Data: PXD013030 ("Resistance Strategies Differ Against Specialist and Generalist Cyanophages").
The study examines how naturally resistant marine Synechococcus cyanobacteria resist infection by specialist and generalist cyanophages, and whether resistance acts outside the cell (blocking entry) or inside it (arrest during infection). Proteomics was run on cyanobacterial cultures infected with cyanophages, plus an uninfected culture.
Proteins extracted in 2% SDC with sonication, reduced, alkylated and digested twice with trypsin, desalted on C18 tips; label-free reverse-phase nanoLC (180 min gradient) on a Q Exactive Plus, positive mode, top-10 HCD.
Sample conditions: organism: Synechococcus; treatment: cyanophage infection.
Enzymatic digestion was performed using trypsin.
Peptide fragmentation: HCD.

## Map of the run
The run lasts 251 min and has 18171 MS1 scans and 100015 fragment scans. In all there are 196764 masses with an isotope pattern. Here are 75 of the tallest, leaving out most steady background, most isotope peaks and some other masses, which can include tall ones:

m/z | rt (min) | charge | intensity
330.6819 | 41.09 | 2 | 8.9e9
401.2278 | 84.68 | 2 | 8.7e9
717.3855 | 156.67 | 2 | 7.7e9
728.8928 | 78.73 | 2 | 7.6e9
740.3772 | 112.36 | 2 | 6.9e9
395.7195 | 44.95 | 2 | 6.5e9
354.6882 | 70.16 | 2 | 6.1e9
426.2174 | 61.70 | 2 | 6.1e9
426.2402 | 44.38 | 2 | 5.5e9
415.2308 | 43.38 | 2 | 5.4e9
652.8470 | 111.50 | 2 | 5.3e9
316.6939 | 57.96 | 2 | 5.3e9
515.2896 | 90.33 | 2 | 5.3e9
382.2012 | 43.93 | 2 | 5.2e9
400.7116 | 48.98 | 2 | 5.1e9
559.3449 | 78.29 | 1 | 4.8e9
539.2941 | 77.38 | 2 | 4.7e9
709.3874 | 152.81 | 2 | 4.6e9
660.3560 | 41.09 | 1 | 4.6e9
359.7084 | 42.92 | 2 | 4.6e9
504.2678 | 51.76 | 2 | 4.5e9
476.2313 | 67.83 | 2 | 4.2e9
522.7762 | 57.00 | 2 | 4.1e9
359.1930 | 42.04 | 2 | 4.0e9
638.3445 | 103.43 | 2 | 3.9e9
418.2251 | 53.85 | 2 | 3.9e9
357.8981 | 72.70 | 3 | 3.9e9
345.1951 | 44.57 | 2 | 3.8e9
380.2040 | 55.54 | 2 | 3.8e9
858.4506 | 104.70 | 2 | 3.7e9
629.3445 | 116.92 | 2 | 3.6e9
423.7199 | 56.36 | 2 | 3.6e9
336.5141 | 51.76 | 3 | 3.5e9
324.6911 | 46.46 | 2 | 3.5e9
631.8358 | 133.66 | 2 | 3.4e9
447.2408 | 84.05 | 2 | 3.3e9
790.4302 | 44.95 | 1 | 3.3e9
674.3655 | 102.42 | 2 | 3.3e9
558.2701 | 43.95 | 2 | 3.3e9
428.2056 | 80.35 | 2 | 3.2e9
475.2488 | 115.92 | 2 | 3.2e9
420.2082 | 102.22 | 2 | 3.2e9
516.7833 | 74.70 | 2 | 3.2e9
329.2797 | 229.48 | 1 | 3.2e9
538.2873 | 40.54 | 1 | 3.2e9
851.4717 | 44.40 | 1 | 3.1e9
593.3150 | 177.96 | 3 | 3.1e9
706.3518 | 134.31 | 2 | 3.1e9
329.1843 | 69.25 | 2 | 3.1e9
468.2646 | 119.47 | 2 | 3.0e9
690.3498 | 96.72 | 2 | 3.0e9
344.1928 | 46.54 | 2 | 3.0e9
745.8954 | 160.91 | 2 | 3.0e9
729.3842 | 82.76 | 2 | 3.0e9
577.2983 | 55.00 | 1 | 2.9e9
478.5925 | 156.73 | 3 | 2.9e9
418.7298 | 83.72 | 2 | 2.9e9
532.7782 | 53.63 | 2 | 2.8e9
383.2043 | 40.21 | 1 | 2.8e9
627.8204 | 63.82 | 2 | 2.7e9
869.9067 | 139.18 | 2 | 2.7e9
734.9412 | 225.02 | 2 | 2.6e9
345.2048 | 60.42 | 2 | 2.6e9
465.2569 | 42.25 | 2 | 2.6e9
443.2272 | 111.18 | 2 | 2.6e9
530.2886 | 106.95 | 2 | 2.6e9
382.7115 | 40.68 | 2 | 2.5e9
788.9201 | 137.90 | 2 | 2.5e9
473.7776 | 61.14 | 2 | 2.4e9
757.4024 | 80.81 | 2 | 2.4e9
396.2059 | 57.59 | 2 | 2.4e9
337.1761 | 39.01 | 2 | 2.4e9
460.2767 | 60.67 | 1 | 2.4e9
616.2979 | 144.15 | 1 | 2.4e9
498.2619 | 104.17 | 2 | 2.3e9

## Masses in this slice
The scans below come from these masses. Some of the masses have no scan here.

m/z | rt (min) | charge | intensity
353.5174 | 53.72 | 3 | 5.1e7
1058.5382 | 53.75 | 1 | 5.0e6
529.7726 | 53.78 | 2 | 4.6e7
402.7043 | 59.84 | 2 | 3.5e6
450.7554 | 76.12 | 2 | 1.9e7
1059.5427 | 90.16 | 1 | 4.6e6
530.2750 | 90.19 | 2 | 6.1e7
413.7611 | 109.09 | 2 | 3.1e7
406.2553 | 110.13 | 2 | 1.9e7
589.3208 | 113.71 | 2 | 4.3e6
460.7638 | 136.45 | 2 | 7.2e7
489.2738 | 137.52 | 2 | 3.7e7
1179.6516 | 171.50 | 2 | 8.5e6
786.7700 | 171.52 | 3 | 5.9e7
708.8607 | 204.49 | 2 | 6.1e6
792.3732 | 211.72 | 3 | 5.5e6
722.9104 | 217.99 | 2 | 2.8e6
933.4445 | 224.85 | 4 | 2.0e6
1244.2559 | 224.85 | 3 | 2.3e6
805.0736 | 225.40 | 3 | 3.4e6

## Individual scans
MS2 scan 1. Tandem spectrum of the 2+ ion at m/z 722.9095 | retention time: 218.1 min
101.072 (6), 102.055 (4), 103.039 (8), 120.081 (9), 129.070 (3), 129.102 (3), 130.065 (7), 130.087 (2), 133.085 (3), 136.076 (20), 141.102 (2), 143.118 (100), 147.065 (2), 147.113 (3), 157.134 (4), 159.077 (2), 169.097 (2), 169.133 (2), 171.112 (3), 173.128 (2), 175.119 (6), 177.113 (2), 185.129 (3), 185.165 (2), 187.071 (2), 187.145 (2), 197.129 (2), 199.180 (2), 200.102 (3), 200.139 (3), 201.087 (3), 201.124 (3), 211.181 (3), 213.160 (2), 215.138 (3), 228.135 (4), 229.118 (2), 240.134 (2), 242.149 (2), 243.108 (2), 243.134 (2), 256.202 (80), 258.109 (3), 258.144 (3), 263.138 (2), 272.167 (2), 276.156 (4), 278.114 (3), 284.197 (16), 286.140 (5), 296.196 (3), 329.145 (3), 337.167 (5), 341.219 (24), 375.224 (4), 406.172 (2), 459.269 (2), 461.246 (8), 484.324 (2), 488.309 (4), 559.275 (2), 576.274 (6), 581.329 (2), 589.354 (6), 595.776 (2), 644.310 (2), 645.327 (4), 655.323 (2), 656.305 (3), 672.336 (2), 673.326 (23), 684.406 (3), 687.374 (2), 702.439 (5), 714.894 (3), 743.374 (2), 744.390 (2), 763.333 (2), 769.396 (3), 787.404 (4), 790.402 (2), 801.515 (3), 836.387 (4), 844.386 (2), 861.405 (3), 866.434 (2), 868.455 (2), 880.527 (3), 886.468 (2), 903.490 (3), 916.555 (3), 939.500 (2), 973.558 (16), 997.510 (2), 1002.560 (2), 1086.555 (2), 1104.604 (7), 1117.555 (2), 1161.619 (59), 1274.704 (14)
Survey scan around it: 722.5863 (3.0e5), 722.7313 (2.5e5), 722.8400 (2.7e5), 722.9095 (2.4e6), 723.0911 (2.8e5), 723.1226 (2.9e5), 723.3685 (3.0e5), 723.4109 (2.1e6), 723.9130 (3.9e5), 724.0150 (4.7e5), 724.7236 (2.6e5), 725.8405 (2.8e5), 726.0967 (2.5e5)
Shortlist:
1) ILNMGDVLTLVEK: 90%
Fragment ions:
102.055	immonium E
129.102	y1-H2O
130.087	y1-NH3
147.113	y1
199.180	a2
258.144	y2-H2O
276.156	y2
341.219	b3
375.224	y3
488.309	y4
589.354	y5
644.310	b6
702.439	y6
743.374	b7
801.515	y7
939.500	b9-H2O
973.558	y9
1104.604	y10

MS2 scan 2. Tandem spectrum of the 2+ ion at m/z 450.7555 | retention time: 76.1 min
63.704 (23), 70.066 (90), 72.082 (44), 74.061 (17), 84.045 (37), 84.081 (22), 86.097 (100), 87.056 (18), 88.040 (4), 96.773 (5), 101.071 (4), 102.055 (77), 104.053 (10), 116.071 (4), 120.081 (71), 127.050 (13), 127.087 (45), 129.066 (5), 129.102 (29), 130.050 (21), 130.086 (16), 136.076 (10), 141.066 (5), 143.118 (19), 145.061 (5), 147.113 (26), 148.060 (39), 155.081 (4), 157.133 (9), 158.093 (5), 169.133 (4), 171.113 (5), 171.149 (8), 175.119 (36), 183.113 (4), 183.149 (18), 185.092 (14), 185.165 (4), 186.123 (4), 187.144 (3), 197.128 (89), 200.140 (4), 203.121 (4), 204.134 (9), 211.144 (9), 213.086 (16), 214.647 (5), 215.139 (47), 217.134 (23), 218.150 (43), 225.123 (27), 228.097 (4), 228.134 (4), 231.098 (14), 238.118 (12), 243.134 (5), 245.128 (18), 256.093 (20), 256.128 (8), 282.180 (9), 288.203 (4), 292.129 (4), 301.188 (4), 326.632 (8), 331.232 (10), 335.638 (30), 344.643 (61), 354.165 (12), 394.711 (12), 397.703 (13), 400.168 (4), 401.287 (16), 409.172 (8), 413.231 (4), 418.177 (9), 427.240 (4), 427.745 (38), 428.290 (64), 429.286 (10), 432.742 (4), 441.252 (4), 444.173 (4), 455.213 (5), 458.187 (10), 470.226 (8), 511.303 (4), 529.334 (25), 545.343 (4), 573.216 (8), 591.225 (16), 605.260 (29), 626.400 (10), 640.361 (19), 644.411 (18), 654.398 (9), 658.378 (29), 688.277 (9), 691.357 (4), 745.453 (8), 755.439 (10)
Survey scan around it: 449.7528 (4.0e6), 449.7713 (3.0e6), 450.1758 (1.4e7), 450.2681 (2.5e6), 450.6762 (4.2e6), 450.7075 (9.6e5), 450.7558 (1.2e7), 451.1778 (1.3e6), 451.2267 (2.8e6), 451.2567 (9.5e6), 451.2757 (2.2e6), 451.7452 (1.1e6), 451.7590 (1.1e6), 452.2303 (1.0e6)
Shortlist:
1) ELETPIAK: 99%
Fragment ions:
70.066	immonium P
74.061	immonium T
84.045	immonium E-H2O
84.081	immonium K-NH3
86.097	immonium L/I
102.055	a1
129.102	y1-H2O
130.086	y1-NH3
147.113	y1
200.140	y2-H2O
214.647	y4++
215.139	a2
218.150	y2
225.123	b2-H2O
243.134	b2
282.180	internal PIA
331.232	y3
354.165	b3-H2O
428.290	y4
455.213	b4-H2O
529.334	y5
640.361	y6-H2O
658.378	y6

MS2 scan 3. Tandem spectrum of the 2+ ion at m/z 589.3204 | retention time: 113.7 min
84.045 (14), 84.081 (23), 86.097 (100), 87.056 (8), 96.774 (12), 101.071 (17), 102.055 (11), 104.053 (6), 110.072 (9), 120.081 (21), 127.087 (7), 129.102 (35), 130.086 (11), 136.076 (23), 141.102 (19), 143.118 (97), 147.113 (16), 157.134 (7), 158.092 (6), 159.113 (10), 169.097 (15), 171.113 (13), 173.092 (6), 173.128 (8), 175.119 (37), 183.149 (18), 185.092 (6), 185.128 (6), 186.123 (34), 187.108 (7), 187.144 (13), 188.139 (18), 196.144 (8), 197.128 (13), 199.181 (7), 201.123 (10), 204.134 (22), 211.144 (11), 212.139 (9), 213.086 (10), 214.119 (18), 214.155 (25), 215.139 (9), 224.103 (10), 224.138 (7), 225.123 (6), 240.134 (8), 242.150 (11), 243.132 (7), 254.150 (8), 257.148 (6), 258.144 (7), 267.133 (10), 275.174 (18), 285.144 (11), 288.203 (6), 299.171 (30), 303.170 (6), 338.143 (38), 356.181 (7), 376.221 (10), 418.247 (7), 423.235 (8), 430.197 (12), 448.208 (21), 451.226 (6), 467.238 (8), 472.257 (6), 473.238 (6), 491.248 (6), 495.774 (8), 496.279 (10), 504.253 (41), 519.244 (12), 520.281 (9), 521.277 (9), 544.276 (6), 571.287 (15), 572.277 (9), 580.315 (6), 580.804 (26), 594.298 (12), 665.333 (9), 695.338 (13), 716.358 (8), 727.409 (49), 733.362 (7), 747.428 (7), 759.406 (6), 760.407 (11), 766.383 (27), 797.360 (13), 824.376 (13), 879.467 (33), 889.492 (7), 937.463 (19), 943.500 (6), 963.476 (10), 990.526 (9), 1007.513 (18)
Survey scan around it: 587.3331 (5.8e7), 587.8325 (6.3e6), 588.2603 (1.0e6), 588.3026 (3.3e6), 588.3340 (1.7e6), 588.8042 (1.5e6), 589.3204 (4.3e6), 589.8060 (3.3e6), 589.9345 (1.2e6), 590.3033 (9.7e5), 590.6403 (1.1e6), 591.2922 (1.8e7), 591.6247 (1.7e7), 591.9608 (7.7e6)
Shortlist:
1) [Carbamidomethyl]-IQLTASGGAFR: 75%
2) none of these: 25%
Fragment ions:
84.045	immonium Q-NH3
86.097	immonium L/I
101.071	immonium Q
120.081	immonium F
143.118	a1
158.092	y1-NH3
171.113	b1
175.119	y1
299.171	b2
496.279	b4-NH3
580.315	parent-H2O++
580.804	parent-NH3++
594.298	y6
665.333	y7
766.383	y8
879.467	y9

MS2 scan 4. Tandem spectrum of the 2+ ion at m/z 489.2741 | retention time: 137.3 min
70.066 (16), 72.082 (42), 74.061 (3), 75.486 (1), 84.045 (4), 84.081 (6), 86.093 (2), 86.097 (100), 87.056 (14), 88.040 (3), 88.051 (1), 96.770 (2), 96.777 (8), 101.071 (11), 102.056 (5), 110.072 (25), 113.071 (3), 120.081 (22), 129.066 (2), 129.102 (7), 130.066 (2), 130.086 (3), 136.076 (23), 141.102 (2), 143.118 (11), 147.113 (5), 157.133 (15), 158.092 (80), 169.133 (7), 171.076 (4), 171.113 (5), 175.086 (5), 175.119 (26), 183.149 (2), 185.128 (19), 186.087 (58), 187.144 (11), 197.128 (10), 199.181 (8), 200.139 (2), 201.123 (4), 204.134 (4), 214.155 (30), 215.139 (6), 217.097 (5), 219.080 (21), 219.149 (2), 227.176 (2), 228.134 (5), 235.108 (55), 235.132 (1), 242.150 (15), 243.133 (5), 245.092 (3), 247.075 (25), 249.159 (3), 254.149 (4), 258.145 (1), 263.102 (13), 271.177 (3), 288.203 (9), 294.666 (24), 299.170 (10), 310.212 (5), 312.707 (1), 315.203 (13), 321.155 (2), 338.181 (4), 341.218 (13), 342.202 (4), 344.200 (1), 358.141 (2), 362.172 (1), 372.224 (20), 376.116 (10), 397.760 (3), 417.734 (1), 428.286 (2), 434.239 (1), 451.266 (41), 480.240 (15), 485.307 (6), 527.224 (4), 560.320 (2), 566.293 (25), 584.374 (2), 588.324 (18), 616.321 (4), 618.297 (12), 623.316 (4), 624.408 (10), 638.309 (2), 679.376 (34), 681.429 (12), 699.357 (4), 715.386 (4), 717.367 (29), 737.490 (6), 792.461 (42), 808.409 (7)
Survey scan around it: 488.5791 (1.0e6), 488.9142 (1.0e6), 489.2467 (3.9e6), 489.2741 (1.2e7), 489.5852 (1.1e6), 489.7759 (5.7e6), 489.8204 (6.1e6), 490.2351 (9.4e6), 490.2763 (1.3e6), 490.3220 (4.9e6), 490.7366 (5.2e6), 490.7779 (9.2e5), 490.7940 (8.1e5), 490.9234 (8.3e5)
Shortlist:
1) [Carbamidomethyl]-AIGLDIYR: 45%
2) [Carbamidomethyl]-AIGLDLYR: 45%
I/L variants: identical fragment masses.
Fragment ions (first sequence):
86.097	immonium L/I
88.040	immonium D
101.071	a1
129.066	b1
136.076	immonium Y
158.092	y1-NH3
175.119	y1
214.155	a2
242.150	b2
271.177	a3
299.170	b3
321.155	y2-NH3
338.181	y2
342.202	internal LDI
434.239	y3-NH3
451.266	y3
566.293	y4
679.376	y5

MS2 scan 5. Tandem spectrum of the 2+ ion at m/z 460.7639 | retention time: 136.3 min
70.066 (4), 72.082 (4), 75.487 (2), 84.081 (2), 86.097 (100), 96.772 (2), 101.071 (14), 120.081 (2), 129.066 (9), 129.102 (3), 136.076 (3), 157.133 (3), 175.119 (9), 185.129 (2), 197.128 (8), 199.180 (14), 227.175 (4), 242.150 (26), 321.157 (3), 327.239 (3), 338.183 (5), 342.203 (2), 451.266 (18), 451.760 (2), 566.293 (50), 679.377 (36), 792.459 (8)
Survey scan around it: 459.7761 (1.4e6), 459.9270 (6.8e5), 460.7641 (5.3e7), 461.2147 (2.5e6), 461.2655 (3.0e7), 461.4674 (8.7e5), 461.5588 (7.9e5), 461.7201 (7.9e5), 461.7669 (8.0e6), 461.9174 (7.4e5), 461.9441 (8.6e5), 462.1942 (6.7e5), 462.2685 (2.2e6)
Shortlist:
1) AIGLDIYR: 50%
2) AIGLDLYR: 50%
I/L variants: identical fragment masses.
Fragment ions (first sequence):
86.097	immonium L/I
136.076	immonium Y
157.133	a2
175.119	y1
185.129	b2
242.150	b3
321.157	y2-NH3
338.183	y2
342.203	internal LDI
451.266	y3
451.760	parent-H2O++
566.293	y4
679.377	y5

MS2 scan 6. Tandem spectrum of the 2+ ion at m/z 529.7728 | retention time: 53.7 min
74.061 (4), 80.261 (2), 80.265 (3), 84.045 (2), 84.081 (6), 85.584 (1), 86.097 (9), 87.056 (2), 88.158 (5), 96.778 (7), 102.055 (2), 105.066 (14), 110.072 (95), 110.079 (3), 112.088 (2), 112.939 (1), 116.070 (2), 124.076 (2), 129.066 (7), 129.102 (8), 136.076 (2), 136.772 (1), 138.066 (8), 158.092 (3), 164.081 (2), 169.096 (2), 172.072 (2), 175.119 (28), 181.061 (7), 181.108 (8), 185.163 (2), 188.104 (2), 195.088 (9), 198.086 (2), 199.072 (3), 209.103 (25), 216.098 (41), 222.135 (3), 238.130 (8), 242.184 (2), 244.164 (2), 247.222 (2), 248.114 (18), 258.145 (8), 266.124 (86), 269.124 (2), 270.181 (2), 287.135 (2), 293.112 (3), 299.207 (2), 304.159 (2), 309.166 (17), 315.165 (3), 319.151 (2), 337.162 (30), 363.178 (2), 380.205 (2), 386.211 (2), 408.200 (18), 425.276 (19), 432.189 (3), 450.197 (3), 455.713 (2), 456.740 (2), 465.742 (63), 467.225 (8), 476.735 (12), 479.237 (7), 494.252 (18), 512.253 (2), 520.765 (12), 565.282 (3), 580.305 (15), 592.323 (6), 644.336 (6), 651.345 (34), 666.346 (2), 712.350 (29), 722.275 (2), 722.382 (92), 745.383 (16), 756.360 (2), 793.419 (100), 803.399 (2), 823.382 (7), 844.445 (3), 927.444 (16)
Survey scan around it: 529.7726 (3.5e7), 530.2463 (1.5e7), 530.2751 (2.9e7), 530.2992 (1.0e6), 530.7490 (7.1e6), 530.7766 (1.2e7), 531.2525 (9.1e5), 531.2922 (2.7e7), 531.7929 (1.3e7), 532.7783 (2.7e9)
Shortlist:
1) AGHAAALYER: 99%
Fragment ions:
84.045	immonium E-H2O
86.097	immonium L/I
102.055	immonium E
110.072	immonium H
112.088	immonium R-NH3
129.066	b2
136.076	immonium Y
158.092	y1-NH3
175.119	y1
181.108	internal HA-CO
195.088	internal GH
209.103	internal HA
238.130	a3
248.114	b3-H2O
266.124	b3
287.135	y2-NH3
293.112	internal YE
304.159	y2
309.166	a4
319.151	b4-H2O
337.162	b4
380.205	a5
408.200	b5
450.197	y3-NH3
456.740	y8-H2O++
465.742	y8++
467.225	y3
479.237	b6
494.252	y9++
520.765	parent-H2O++
580.305	y4
592.323	b7
651.345	y5
722.382	y6
793.419	y7

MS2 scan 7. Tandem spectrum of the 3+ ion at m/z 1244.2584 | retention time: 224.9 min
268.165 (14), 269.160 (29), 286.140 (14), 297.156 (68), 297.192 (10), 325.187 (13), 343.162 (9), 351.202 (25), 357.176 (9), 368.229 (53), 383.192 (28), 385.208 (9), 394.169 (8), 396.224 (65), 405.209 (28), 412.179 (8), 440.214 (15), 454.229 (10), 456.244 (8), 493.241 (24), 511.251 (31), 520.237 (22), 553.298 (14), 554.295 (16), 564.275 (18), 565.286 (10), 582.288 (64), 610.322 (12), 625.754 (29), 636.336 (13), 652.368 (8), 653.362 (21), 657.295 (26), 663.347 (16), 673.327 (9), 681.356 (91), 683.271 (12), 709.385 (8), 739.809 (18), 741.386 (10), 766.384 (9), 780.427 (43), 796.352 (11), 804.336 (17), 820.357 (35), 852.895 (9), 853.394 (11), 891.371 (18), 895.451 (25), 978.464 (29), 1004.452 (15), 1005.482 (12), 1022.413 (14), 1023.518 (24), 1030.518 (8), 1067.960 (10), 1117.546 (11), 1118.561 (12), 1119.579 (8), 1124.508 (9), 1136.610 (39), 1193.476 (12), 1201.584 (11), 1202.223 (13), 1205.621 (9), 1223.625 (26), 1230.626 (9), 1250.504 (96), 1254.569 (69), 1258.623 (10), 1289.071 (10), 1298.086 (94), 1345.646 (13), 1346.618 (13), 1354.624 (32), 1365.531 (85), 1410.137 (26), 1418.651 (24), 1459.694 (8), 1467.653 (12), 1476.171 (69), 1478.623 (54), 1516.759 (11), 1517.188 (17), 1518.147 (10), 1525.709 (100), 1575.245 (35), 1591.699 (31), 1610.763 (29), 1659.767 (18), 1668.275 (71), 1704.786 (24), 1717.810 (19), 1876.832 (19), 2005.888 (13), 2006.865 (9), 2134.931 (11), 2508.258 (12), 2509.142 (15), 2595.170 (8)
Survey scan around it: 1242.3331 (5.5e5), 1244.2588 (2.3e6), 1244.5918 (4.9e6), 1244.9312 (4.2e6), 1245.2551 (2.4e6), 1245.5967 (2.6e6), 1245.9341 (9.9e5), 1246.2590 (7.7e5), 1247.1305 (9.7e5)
Shortlist:
1) AGPAVDAVVDQISPYLEEGDLLIDGGNSDYHDTER: 90%
Fragment ions:
268.165	internal PAV
269.160	a4
286.140	internal AVD
297.156	b4
325.187	internal GPAV
343.162	internal VDQ
357.176	internal DQI
368.229	a5
383.192	internal PAVD
385.208	internal VDAV
396.224	b5
405.209	y3
454.229	internal PAVDA
456.244	internal VDQI
493.241	b6-H2O
511.251	b6
520.237	y4
553.298	internal PAVDAV
554.295	a7
564.275	b7-H2O
582.288	b7
625.754	y11++
653.362	a8
657.295	y5
663.347	b8-H2O
681.356	b8
683.271	y12++
739.809	y13++
780.427	b9
796.352	y14++
820.357	y6
852.895	y15++
853.394	y15++ isotope
895.451	b10
1022.413	y8
1023.518	b11
1067.960	y19++
1119.579	b12-NH3
1124.508	y20++
1136.610	b12
1193.476	y10
1205.621	b13-H2O
1223.625	b13
1250.504	y11
1254.569	y22++
1289.071	y23-H2O++
1298.086	y23++
1354.624	y24++
1365.531	y12
1410.137	y25-NH3++
1418.651	y25++
1467.653	y26-NH3++
1476.171	y26++
1478.623	y13
1517.188	y27-NH3++
1525.709	y27++
1575.245	y28++
1591.699	y14
1610.763	y29++
1659.767	y30-NH3++
1668.275	y30++
1704.786	y15
1717.810	y31++
1876.832	y17
2005.888	y18
2134.931	y19
2595.170	y23

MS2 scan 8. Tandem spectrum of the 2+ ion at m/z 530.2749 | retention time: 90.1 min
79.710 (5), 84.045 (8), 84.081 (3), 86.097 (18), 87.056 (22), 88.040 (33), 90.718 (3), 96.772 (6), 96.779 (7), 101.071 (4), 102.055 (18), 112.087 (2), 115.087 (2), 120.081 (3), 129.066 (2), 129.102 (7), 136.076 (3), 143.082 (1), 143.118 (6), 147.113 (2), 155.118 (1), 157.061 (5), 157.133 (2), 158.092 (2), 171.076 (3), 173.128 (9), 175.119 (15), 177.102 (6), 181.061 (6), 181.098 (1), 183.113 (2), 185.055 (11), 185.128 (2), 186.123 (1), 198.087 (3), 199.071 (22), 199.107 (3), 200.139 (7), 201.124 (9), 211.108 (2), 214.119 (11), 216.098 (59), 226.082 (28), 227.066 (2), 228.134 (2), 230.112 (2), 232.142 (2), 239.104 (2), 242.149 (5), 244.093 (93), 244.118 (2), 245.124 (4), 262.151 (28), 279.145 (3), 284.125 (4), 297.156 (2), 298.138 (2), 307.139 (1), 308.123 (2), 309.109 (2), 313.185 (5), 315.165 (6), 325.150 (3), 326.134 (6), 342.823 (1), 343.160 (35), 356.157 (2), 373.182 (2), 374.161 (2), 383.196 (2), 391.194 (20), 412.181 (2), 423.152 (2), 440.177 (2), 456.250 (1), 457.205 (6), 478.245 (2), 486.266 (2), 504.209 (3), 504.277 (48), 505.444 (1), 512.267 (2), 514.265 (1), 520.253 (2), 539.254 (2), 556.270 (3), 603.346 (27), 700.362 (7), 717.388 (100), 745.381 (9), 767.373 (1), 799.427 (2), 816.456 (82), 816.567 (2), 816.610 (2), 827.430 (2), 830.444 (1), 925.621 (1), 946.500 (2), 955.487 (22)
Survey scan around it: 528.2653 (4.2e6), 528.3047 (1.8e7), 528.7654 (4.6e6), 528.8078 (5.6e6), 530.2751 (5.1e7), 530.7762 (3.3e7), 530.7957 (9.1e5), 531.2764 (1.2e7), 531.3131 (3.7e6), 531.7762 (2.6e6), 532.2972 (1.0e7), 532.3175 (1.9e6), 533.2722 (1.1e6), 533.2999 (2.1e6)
Shortlist:
1) NEVNVLESR: 99%
Fragment ions:
84.045	immonium E-H2O
86.097	immonium L/I
87.056	a1
102.055	immonium E
112.087	immonium R-NH3
158.092	y1-NH3
175.119	y1
186.123	internal VN-CO
214.119	internal VN
216.098	a2
226.082	b2-H2O
227.066	b2-NH3
244.093	b2
245.124	y2-NH3
262.151	y2
313.185	internal VNV
315.165	a3
325.150	b3-H2O
326.134	b3-NH3
343.160	b3
373.182	y3-H2O
391.194	y3
440.177	b4-NH3
457.205	b4
486.266	y4-H2O
504.277	y4
556.270	b5
603.346	y5
700.362	y6-NH3
717.388	y6
799.427	y7-NH3
816.456	y7

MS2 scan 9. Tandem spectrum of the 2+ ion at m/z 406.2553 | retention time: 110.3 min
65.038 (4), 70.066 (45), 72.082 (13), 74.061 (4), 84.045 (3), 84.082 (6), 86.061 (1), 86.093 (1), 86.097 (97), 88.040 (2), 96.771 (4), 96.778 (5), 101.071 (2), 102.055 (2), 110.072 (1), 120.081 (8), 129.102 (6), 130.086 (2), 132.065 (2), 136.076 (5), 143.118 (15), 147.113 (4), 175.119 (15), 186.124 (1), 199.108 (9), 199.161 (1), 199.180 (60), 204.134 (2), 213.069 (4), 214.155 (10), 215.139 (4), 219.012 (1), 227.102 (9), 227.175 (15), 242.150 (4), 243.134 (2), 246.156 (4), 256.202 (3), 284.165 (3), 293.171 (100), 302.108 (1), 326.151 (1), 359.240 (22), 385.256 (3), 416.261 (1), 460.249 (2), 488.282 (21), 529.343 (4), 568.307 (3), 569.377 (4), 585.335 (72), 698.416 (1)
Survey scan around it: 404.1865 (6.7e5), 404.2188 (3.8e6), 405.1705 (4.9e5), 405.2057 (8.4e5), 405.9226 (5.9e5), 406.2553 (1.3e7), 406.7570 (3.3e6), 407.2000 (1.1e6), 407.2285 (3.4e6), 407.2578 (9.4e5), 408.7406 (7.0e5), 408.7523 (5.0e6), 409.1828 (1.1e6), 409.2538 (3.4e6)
Shortlist:
1) LLPELAR: 95%
Fragment ions:
70.066	immonium P
84.045	immonium E-H2O
86.097	immonium L/I
102.055	immonium E
175.119	y1
199.108	internal PE-CO
199.180	a2
215.139	internal EL-CO
227.102	internal PE
227.175	b2
243.134	internal EL
246.156	y2
284.165	y5-H2O++
293.171	y5++
359.240	y3
488.282	y4
568.307	y5-NH3
585.335	y5
698.416	y6

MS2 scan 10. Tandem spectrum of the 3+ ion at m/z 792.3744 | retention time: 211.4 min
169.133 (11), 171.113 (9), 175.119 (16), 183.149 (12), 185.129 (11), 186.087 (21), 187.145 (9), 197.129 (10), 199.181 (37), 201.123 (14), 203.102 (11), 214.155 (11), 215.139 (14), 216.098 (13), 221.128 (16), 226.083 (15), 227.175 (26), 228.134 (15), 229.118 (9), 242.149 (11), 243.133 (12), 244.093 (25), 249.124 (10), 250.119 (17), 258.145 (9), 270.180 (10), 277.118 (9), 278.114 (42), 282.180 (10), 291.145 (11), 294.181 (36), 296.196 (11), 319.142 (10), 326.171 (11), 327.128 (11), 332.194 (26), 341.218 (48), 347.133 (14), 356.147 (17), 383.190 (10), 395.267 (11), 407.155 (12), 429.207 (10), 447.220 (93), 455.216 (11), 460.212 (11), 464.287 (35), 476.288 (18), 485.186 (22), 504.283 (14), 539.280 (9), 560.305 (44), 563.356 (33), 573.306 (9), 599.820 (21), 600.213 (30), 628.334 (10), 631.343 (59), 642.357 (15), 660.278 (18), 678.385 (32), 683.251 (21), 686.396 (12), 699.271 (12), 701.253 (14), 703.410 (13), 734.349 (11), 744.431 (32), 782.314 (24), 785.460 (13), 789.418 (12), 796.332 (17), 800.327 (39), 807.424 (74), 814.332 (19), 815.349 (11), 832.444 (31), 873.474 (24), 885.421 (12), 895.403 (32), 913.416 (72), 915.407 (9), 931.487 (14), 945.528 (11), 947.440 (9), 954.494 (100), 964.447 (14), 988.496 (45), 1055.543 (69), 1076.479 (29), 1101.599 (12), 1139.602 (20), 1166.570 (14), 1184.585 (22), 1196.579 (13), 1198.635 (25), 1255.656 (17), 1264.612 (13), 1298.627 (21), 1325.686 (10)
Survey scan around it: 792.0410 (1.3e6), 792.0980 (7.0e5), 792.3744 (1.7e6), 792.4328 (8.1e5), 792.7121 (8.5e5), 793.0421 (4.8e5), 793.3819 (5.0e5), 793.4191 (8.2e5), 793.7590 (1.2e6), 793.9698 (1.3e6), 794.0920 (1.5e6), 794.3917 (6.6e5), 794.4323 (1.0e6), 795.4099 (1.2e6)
Shortlist: none found

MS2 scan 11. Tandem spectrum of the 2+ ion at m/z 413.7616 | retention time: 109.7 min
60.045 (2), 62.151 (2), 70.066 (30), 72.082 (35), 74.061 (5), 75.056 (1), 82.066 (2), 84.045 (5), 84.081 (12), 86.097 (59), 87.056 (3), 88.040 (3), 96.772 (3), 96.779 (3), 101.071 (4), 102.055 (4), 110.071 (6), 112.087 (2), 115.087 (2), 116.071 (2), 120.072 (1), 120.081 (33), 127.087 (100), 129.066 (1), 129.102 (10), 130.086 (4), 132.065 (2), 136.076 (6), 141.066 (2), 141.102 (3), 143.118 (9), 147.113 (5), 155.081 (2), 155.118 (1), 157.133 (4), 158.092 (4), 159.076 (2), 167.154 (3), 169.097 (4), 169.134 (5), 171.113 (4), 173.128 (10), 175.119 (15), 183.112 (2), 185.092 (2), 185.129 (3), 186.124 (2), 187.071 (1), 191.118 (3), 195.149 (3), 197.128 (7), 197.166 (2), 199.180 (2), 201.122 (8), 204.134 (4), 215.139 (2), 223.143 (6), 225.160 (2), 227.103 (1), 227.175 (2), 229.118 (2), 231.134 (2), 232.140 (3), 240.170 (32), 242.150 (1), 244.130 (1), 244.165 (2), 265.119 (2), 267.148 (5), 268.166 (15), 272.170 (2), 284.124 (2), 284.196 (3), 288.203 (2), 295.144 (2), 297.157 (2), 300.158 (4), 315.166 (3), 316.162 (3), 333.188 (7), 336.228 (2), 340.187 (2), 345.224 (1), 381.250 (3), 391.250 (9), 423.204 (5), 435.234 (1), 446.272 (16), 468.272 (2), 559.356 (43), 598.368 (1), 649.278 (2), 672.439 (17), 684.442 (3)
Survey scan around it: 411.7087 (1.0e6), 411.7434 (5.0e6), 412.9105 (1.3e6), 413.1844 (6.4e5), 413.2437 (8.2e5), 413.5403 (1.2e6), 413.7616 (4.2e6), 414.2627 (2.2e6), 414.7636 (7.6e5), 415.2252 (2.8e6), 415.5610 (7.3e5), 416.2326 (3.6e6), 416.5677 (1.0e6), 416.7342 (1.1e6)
Shortlist:
1) [Carbamidomethyl]-PLLLTGR: 85%
2) none of these: 15%
Fragment ions:
70.066	immonium P
74.061	immonium T
86.097	immonium L/I
112.087	immonium R-NH3
127.087	a1
141.066	internal TG-H2O
155.081	b1
158.092	y1-NH3
159.076	internal TG
175.119	y1
197.128	internal LT-H2O
199.180	internal LL-CO
215.139	internal LT
227.175	internal LL
232.140	y2
240.170	a2
268.166	b2
316.162	y3-NH3
333.188	y3
381.250	b3
446.272	y4
559.356	y5
672.439	y6

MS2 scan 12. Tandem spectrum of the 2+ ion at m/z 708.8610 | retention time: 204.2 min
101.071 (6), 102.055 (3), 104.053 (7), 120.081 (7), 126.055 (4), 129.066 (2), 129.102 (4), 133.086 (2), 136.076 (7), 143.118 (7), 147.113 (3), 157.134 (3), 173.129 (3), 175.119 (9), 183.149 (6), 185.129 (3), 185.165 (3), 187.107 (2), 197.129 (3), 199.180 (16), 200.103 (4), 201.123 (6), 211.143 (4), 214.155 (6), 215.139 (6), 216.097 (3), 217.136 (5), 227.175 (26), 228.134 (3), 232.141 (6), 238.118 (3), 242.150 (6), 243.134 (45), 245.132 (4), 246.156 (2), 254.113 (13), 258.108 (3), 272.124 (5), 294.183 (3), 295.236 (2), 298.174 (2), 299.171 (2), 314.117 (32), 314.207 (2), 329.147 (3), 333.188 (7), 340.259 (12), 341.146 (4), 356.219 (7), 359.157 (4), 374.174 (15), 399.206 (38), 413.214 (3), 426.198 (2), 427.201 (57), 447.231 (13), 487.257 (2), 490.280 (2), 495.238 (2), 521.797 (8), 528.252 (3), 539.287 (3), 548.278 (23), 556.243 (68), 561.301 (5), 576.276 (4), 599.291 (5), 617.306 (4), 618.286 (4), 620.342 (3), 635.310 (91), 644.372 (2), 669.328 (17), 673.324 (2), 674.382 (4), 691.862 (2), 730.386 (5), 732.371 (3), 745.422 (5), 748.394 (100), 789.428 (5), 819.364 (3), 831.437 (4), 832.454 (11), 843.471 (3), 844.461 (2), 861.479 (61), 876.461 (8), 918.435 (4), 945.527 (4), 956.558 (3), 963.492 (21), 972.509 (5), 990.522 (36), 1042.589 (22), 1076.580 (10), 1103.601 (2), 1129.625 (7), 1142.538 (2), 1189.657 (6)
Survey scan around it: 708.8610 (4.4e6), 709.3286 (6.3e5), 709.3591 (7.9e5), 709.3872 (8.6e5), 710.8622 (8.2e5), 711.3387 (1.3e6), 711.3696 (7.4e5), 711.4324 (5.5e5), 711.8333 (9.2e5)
Shortlist:
1) [Gln->pyro-Glu]-QAMLEILSTNTGR: 99%
Fragment ions:
101.071	immonium Q
102.055	immonium E
104.053	immonium M
173.129	internal LS-CO
175.119	y1
199.180	internal IL-CO
201.123	internal LS
215.139	internal LE-CO
216.097	internal TN
217.136	internal ML-CO
227.175	internal IL
232.141	y2
243.134	internal LE
245.132	internal ML
314.117	b3
314.207	internal ILS
333.188	y3
356.219	internal LEI
374.174	internal MLE
399.206	a4
427.201	b4
447.231	y4
487.257	internal MLEI
528.252	a5
548.278	y5
556.243	b5
617.306	y6-H2O
618.286	y6-NH3
635.310	y6
669.328	b6
730.386	y7-H2O
748.394	y7
843.471	y8-H2O
861.479	y8
972.509	y9-H2O
990.522	y9
1103.601	y10

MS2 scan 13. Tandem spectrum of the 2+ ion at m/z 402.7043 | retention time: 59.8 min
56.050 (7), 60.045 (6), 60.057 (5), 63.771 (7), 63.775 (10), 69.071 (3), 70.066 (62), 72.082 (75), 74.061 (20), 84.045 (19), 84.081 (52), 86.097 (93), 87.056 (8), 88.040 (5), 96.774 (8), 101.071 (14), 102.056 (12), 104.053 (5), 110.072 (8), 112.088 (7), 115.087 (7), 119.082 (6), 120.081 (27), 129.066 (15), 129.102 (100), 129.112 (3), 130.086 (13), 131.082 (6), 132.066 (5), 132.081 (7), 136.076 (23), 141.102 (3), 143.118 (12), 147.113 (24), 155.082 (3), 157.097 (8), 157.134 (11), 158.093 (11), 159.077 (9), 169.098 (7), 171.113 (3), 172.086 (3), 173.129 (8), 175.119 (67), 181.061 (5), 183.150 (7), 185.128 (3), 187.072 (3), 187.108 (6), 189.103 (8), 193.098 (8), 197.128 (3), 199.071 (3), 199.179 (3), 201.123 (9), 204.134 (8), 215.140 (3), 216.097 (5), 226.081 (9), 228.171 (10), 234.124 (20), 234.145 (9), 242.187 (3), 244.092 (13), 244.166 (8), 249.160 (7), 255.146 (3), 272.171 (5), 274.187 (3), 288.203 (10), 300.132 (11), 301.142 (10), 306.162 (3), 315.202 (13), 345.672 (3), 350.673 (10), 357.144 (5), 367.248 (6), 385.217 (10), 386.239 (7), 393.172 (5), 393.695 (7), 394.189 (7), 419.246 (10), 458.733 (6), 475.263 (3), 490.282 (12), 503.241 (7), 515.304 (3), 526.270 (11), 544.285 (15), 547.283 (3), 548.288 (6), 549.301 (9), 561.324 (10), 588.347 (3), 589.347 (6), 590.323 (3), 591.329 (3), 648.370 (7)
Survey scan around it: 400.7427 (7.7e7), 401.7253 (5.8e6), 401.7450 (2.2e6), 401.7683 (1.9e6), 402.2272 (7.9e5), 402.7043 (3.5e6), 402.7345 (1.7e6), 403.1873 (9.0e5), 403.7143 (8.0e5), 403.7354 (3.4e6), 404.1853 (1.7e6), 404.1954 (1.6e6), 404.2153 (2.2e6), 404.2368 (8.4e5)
Shortlist:
1) AGDAALMR: 99%
Fragment ions:
86.097	immonium L/I
88.040	immonium D
101.071	a2
104.053	immonium M
112.088	immonium R-NH3
129.066	b2
129.112	immonium R
158.093	y1-NH3
175.119	y1
216.097	a3
226.081	b3-H2O
244.092	b3
306.162	y2
393.695	parent-H2O++
394.189	parent-NH3++
419.246	y3
490.282	y4
544.285	y5-NH3
561.324	y5

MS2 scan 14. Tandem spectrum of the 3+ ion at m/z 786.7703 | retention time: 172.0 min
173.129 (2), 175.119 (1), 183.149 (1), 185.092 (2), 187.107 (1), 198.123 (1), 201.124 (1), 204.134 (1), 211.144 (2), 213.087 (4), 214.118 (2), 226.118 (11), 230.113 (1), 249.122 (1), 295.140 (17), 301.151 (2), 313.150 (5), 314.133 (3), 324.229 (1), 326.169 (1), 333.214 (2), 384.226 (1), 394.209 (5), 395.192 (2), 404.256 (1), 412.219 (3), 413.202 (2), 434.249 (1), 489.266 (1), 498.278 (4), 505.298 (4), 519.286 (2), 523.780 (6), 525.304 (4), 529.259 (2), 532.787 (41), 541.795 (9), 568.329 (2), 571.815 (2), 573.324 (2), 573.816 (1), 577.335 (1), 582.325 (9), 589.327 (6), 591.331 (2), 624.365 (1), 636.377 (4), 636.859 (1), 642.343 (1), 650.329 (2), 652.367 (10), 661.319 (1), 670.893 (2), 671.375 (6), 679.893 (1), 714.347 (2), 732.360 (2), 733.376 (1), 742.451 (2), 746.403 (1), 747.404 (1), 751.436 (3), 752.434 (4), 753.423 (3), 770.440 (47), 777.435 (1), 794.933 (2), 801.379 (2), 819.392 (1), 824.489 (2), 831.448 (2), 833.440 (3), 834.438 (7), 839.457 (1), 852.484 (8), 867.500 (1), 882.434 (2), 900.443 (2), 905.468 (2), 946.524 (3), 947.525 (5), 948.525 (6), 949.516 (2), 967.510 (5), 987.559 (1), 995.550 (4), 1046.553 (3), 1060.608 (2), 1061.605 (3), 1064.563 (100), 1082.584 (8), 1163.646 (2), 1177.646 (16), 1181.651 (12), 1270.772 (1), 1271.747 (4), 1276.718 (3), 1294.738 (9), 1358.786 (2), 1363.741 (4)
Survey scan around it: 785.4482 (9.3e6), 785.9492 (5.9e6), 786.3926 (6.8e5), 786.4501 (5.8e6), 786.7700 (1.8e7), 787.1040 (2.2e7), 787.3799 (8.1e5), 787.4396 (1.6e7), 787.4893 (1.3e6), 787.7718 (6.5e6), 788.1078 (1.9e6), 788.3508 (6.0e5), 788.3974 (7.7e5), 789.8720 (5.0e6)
Shortlist:
1) KLTQAEVPQSVLPDTVFTASVK: 99%
Fragment ions:
173.129	internal TV-CO
183.149	internal LP-CO
185.092	internal PD-CO
187.107	internal SV
198.123	internal PQ-CO
201.124	internal TV
211.144	internal LP
213.087	internal PD
226.118	internal PQ
230.113	internal TQ
249.122	internal FT
295.140	internal PQS-H2O
313.150	internal PQS
314.133	internal PDT
326.169	internal EVP
333.214	y3
412.219	internal VPQS
413.202	internal PDTV
434.249	b8++
498.278	b9++
505.298	y5
523.780	y10-H2O++
525.304	b5-NH3
532.787	y10++
541.795	b10++
582.325	b11-H2O++
589.327	y11++
591.331	b11++
652.367	y6
661.319	internal PDTVFT
671.375	b6
742.451	a7
746.403	y14++
751.436	y7
752.434	b7-H2O
770.440	b7
794.933	y15++
852.484	y8
867.500	b8
967.510	y9
995.550	b9
1046.553	y10-H2O
1064.563	y10
1082.584	b10
1163.646	b11-H2O
1177.646	y11
1181.651	b11
1276.718	y12
1294.738	b12
1363.741	y13
Probably co-isolated: VNSPLIISGSLGLDGK/2 at m/z 785.45, with y2 204.134, b2 214.118, b3 301.151, y5 489.266, b8 824.489, y9 833.440, y10 946.524

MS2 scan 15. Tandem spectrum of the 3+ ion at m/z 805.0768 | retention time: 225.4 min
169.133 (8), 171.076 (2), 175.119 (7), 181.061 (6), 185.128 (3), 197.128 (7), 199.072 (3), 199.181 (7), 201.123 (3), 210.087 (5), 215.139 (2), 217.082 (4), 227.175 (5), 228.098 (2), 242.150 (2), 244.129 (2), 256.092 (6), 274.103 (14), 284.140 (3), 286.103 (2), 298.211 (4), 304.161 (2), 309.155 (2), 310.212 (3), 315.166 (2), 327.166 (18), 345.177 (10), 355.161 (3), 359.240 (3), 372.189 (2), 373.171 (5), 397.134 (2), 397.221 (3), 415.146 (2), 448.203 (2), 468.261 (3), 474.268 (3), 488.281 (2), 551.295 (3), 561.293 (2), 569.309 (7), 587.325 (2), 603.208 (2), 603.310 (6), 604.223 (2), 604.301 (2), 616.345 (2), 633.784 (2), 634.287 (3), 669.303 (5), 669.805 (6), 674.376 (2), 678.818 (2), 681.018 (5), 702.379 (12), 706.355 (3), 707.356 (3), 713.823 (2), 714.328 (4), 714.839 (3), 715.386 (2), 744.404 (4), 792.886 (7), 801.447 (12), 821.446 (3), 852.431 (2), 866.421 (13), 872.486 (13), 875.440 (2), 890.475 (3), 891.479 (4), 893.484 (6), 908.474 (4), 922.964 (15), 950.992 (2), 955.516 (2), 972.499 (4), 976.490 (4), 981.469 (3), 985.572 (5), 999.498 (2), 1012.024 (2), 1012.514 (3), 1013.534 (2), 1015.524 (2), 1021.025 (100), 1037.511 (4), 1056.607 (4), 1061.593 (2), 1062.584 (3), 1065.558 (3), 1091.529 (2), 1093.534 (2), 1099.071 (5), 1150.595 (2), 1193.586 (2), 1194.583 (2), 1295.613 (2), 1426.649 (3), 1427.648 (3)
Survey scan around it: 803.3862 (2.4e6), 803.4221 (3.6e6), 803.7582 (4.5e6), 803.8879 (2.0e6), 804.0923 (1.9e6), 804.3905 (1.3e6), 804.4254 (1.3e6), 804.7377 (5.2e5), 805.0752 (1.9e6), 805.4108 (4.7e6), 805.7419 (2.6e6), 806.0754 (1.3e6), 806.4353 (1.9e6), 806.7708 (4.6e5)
Shortlist:
1) ESGVPVIFGVLTTDTMQQALER with a sodium ion in place of a proton (+21.982 Da) (unlocalised): 90%
Fragment ions:
169.133	internal VP-CO
175.119	y1
185.128	internal AL
197.128	internal VP
199.072	b2-H2O
215.139	internal LT
217.082	b2
244.129	internal SGV
256.092	b3-H2O
274.103	b3
304.161	y2
310.212	internal PVI
345.177	a4
355.161	b4-H2O
373.171	b4
488.281	y4
616.345	y5
714.839	y12++
744.404	y6
792.886	y14++
866.421	y15++
875.440	y7
922.964	y16++
972.499	y17++
976.490	y8
1012.024	y18-H2O++
1012.514	y18-NH3++
1021.025	y18++
1099.071	y20++

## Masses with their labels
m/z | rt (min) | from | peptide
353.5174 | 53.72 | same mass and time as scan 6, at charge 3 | AGHAAALYER
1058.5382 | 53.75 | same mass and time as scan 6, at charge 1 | AGHAAALYER
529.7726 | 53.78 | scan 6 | AGHAAALYER
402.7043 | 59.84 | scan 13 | AGDAALMR
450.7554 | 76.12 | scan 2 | ELETPIAK
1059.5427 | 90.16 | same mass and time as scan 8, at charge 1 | NEVNVLESR
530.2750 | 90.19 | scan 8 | NEVNVLESR
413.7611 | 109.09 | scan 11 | [Carbamidomethyl]-PLLLTGR
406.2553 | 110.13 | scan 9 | LLPELAR
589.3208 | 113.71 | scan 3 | [Carbamidomethyl]-IQLTASGGAFR (uncertain)
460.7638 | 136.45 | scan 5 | AIGLDIYR (I or L uncertain)
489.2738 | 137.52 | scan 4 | [Carbamidomethyl]-AIGLDIYR (I or L uncertain)
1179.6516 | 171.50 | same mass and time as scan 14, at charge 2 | KLTQAEVPQSVLPDTVFTASVK
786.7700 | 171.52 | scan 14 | KLTQAEVPQSVLPDTVFTASVK
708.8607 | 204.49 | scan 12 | [Gln->pyro-Glu]-QAMLEILSTNTGR
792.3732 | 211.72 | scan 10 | unknown
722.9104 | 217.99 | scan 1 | ILNMGDVLTLVEK
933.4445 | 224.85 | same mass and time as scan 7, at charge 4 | AGPAVDAVVDQISPYLEEGDLLIDGGNSDYHDTER
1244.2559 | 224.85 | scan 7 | AGPAVDAVVDQISPYLEEGDLLIDGGNSDYHDTER
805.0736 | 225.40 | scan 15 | ESGVPVIFGVLTTDTMQQALER with a sodium ion in place of a proton (+21.982 Da) (unlocalised)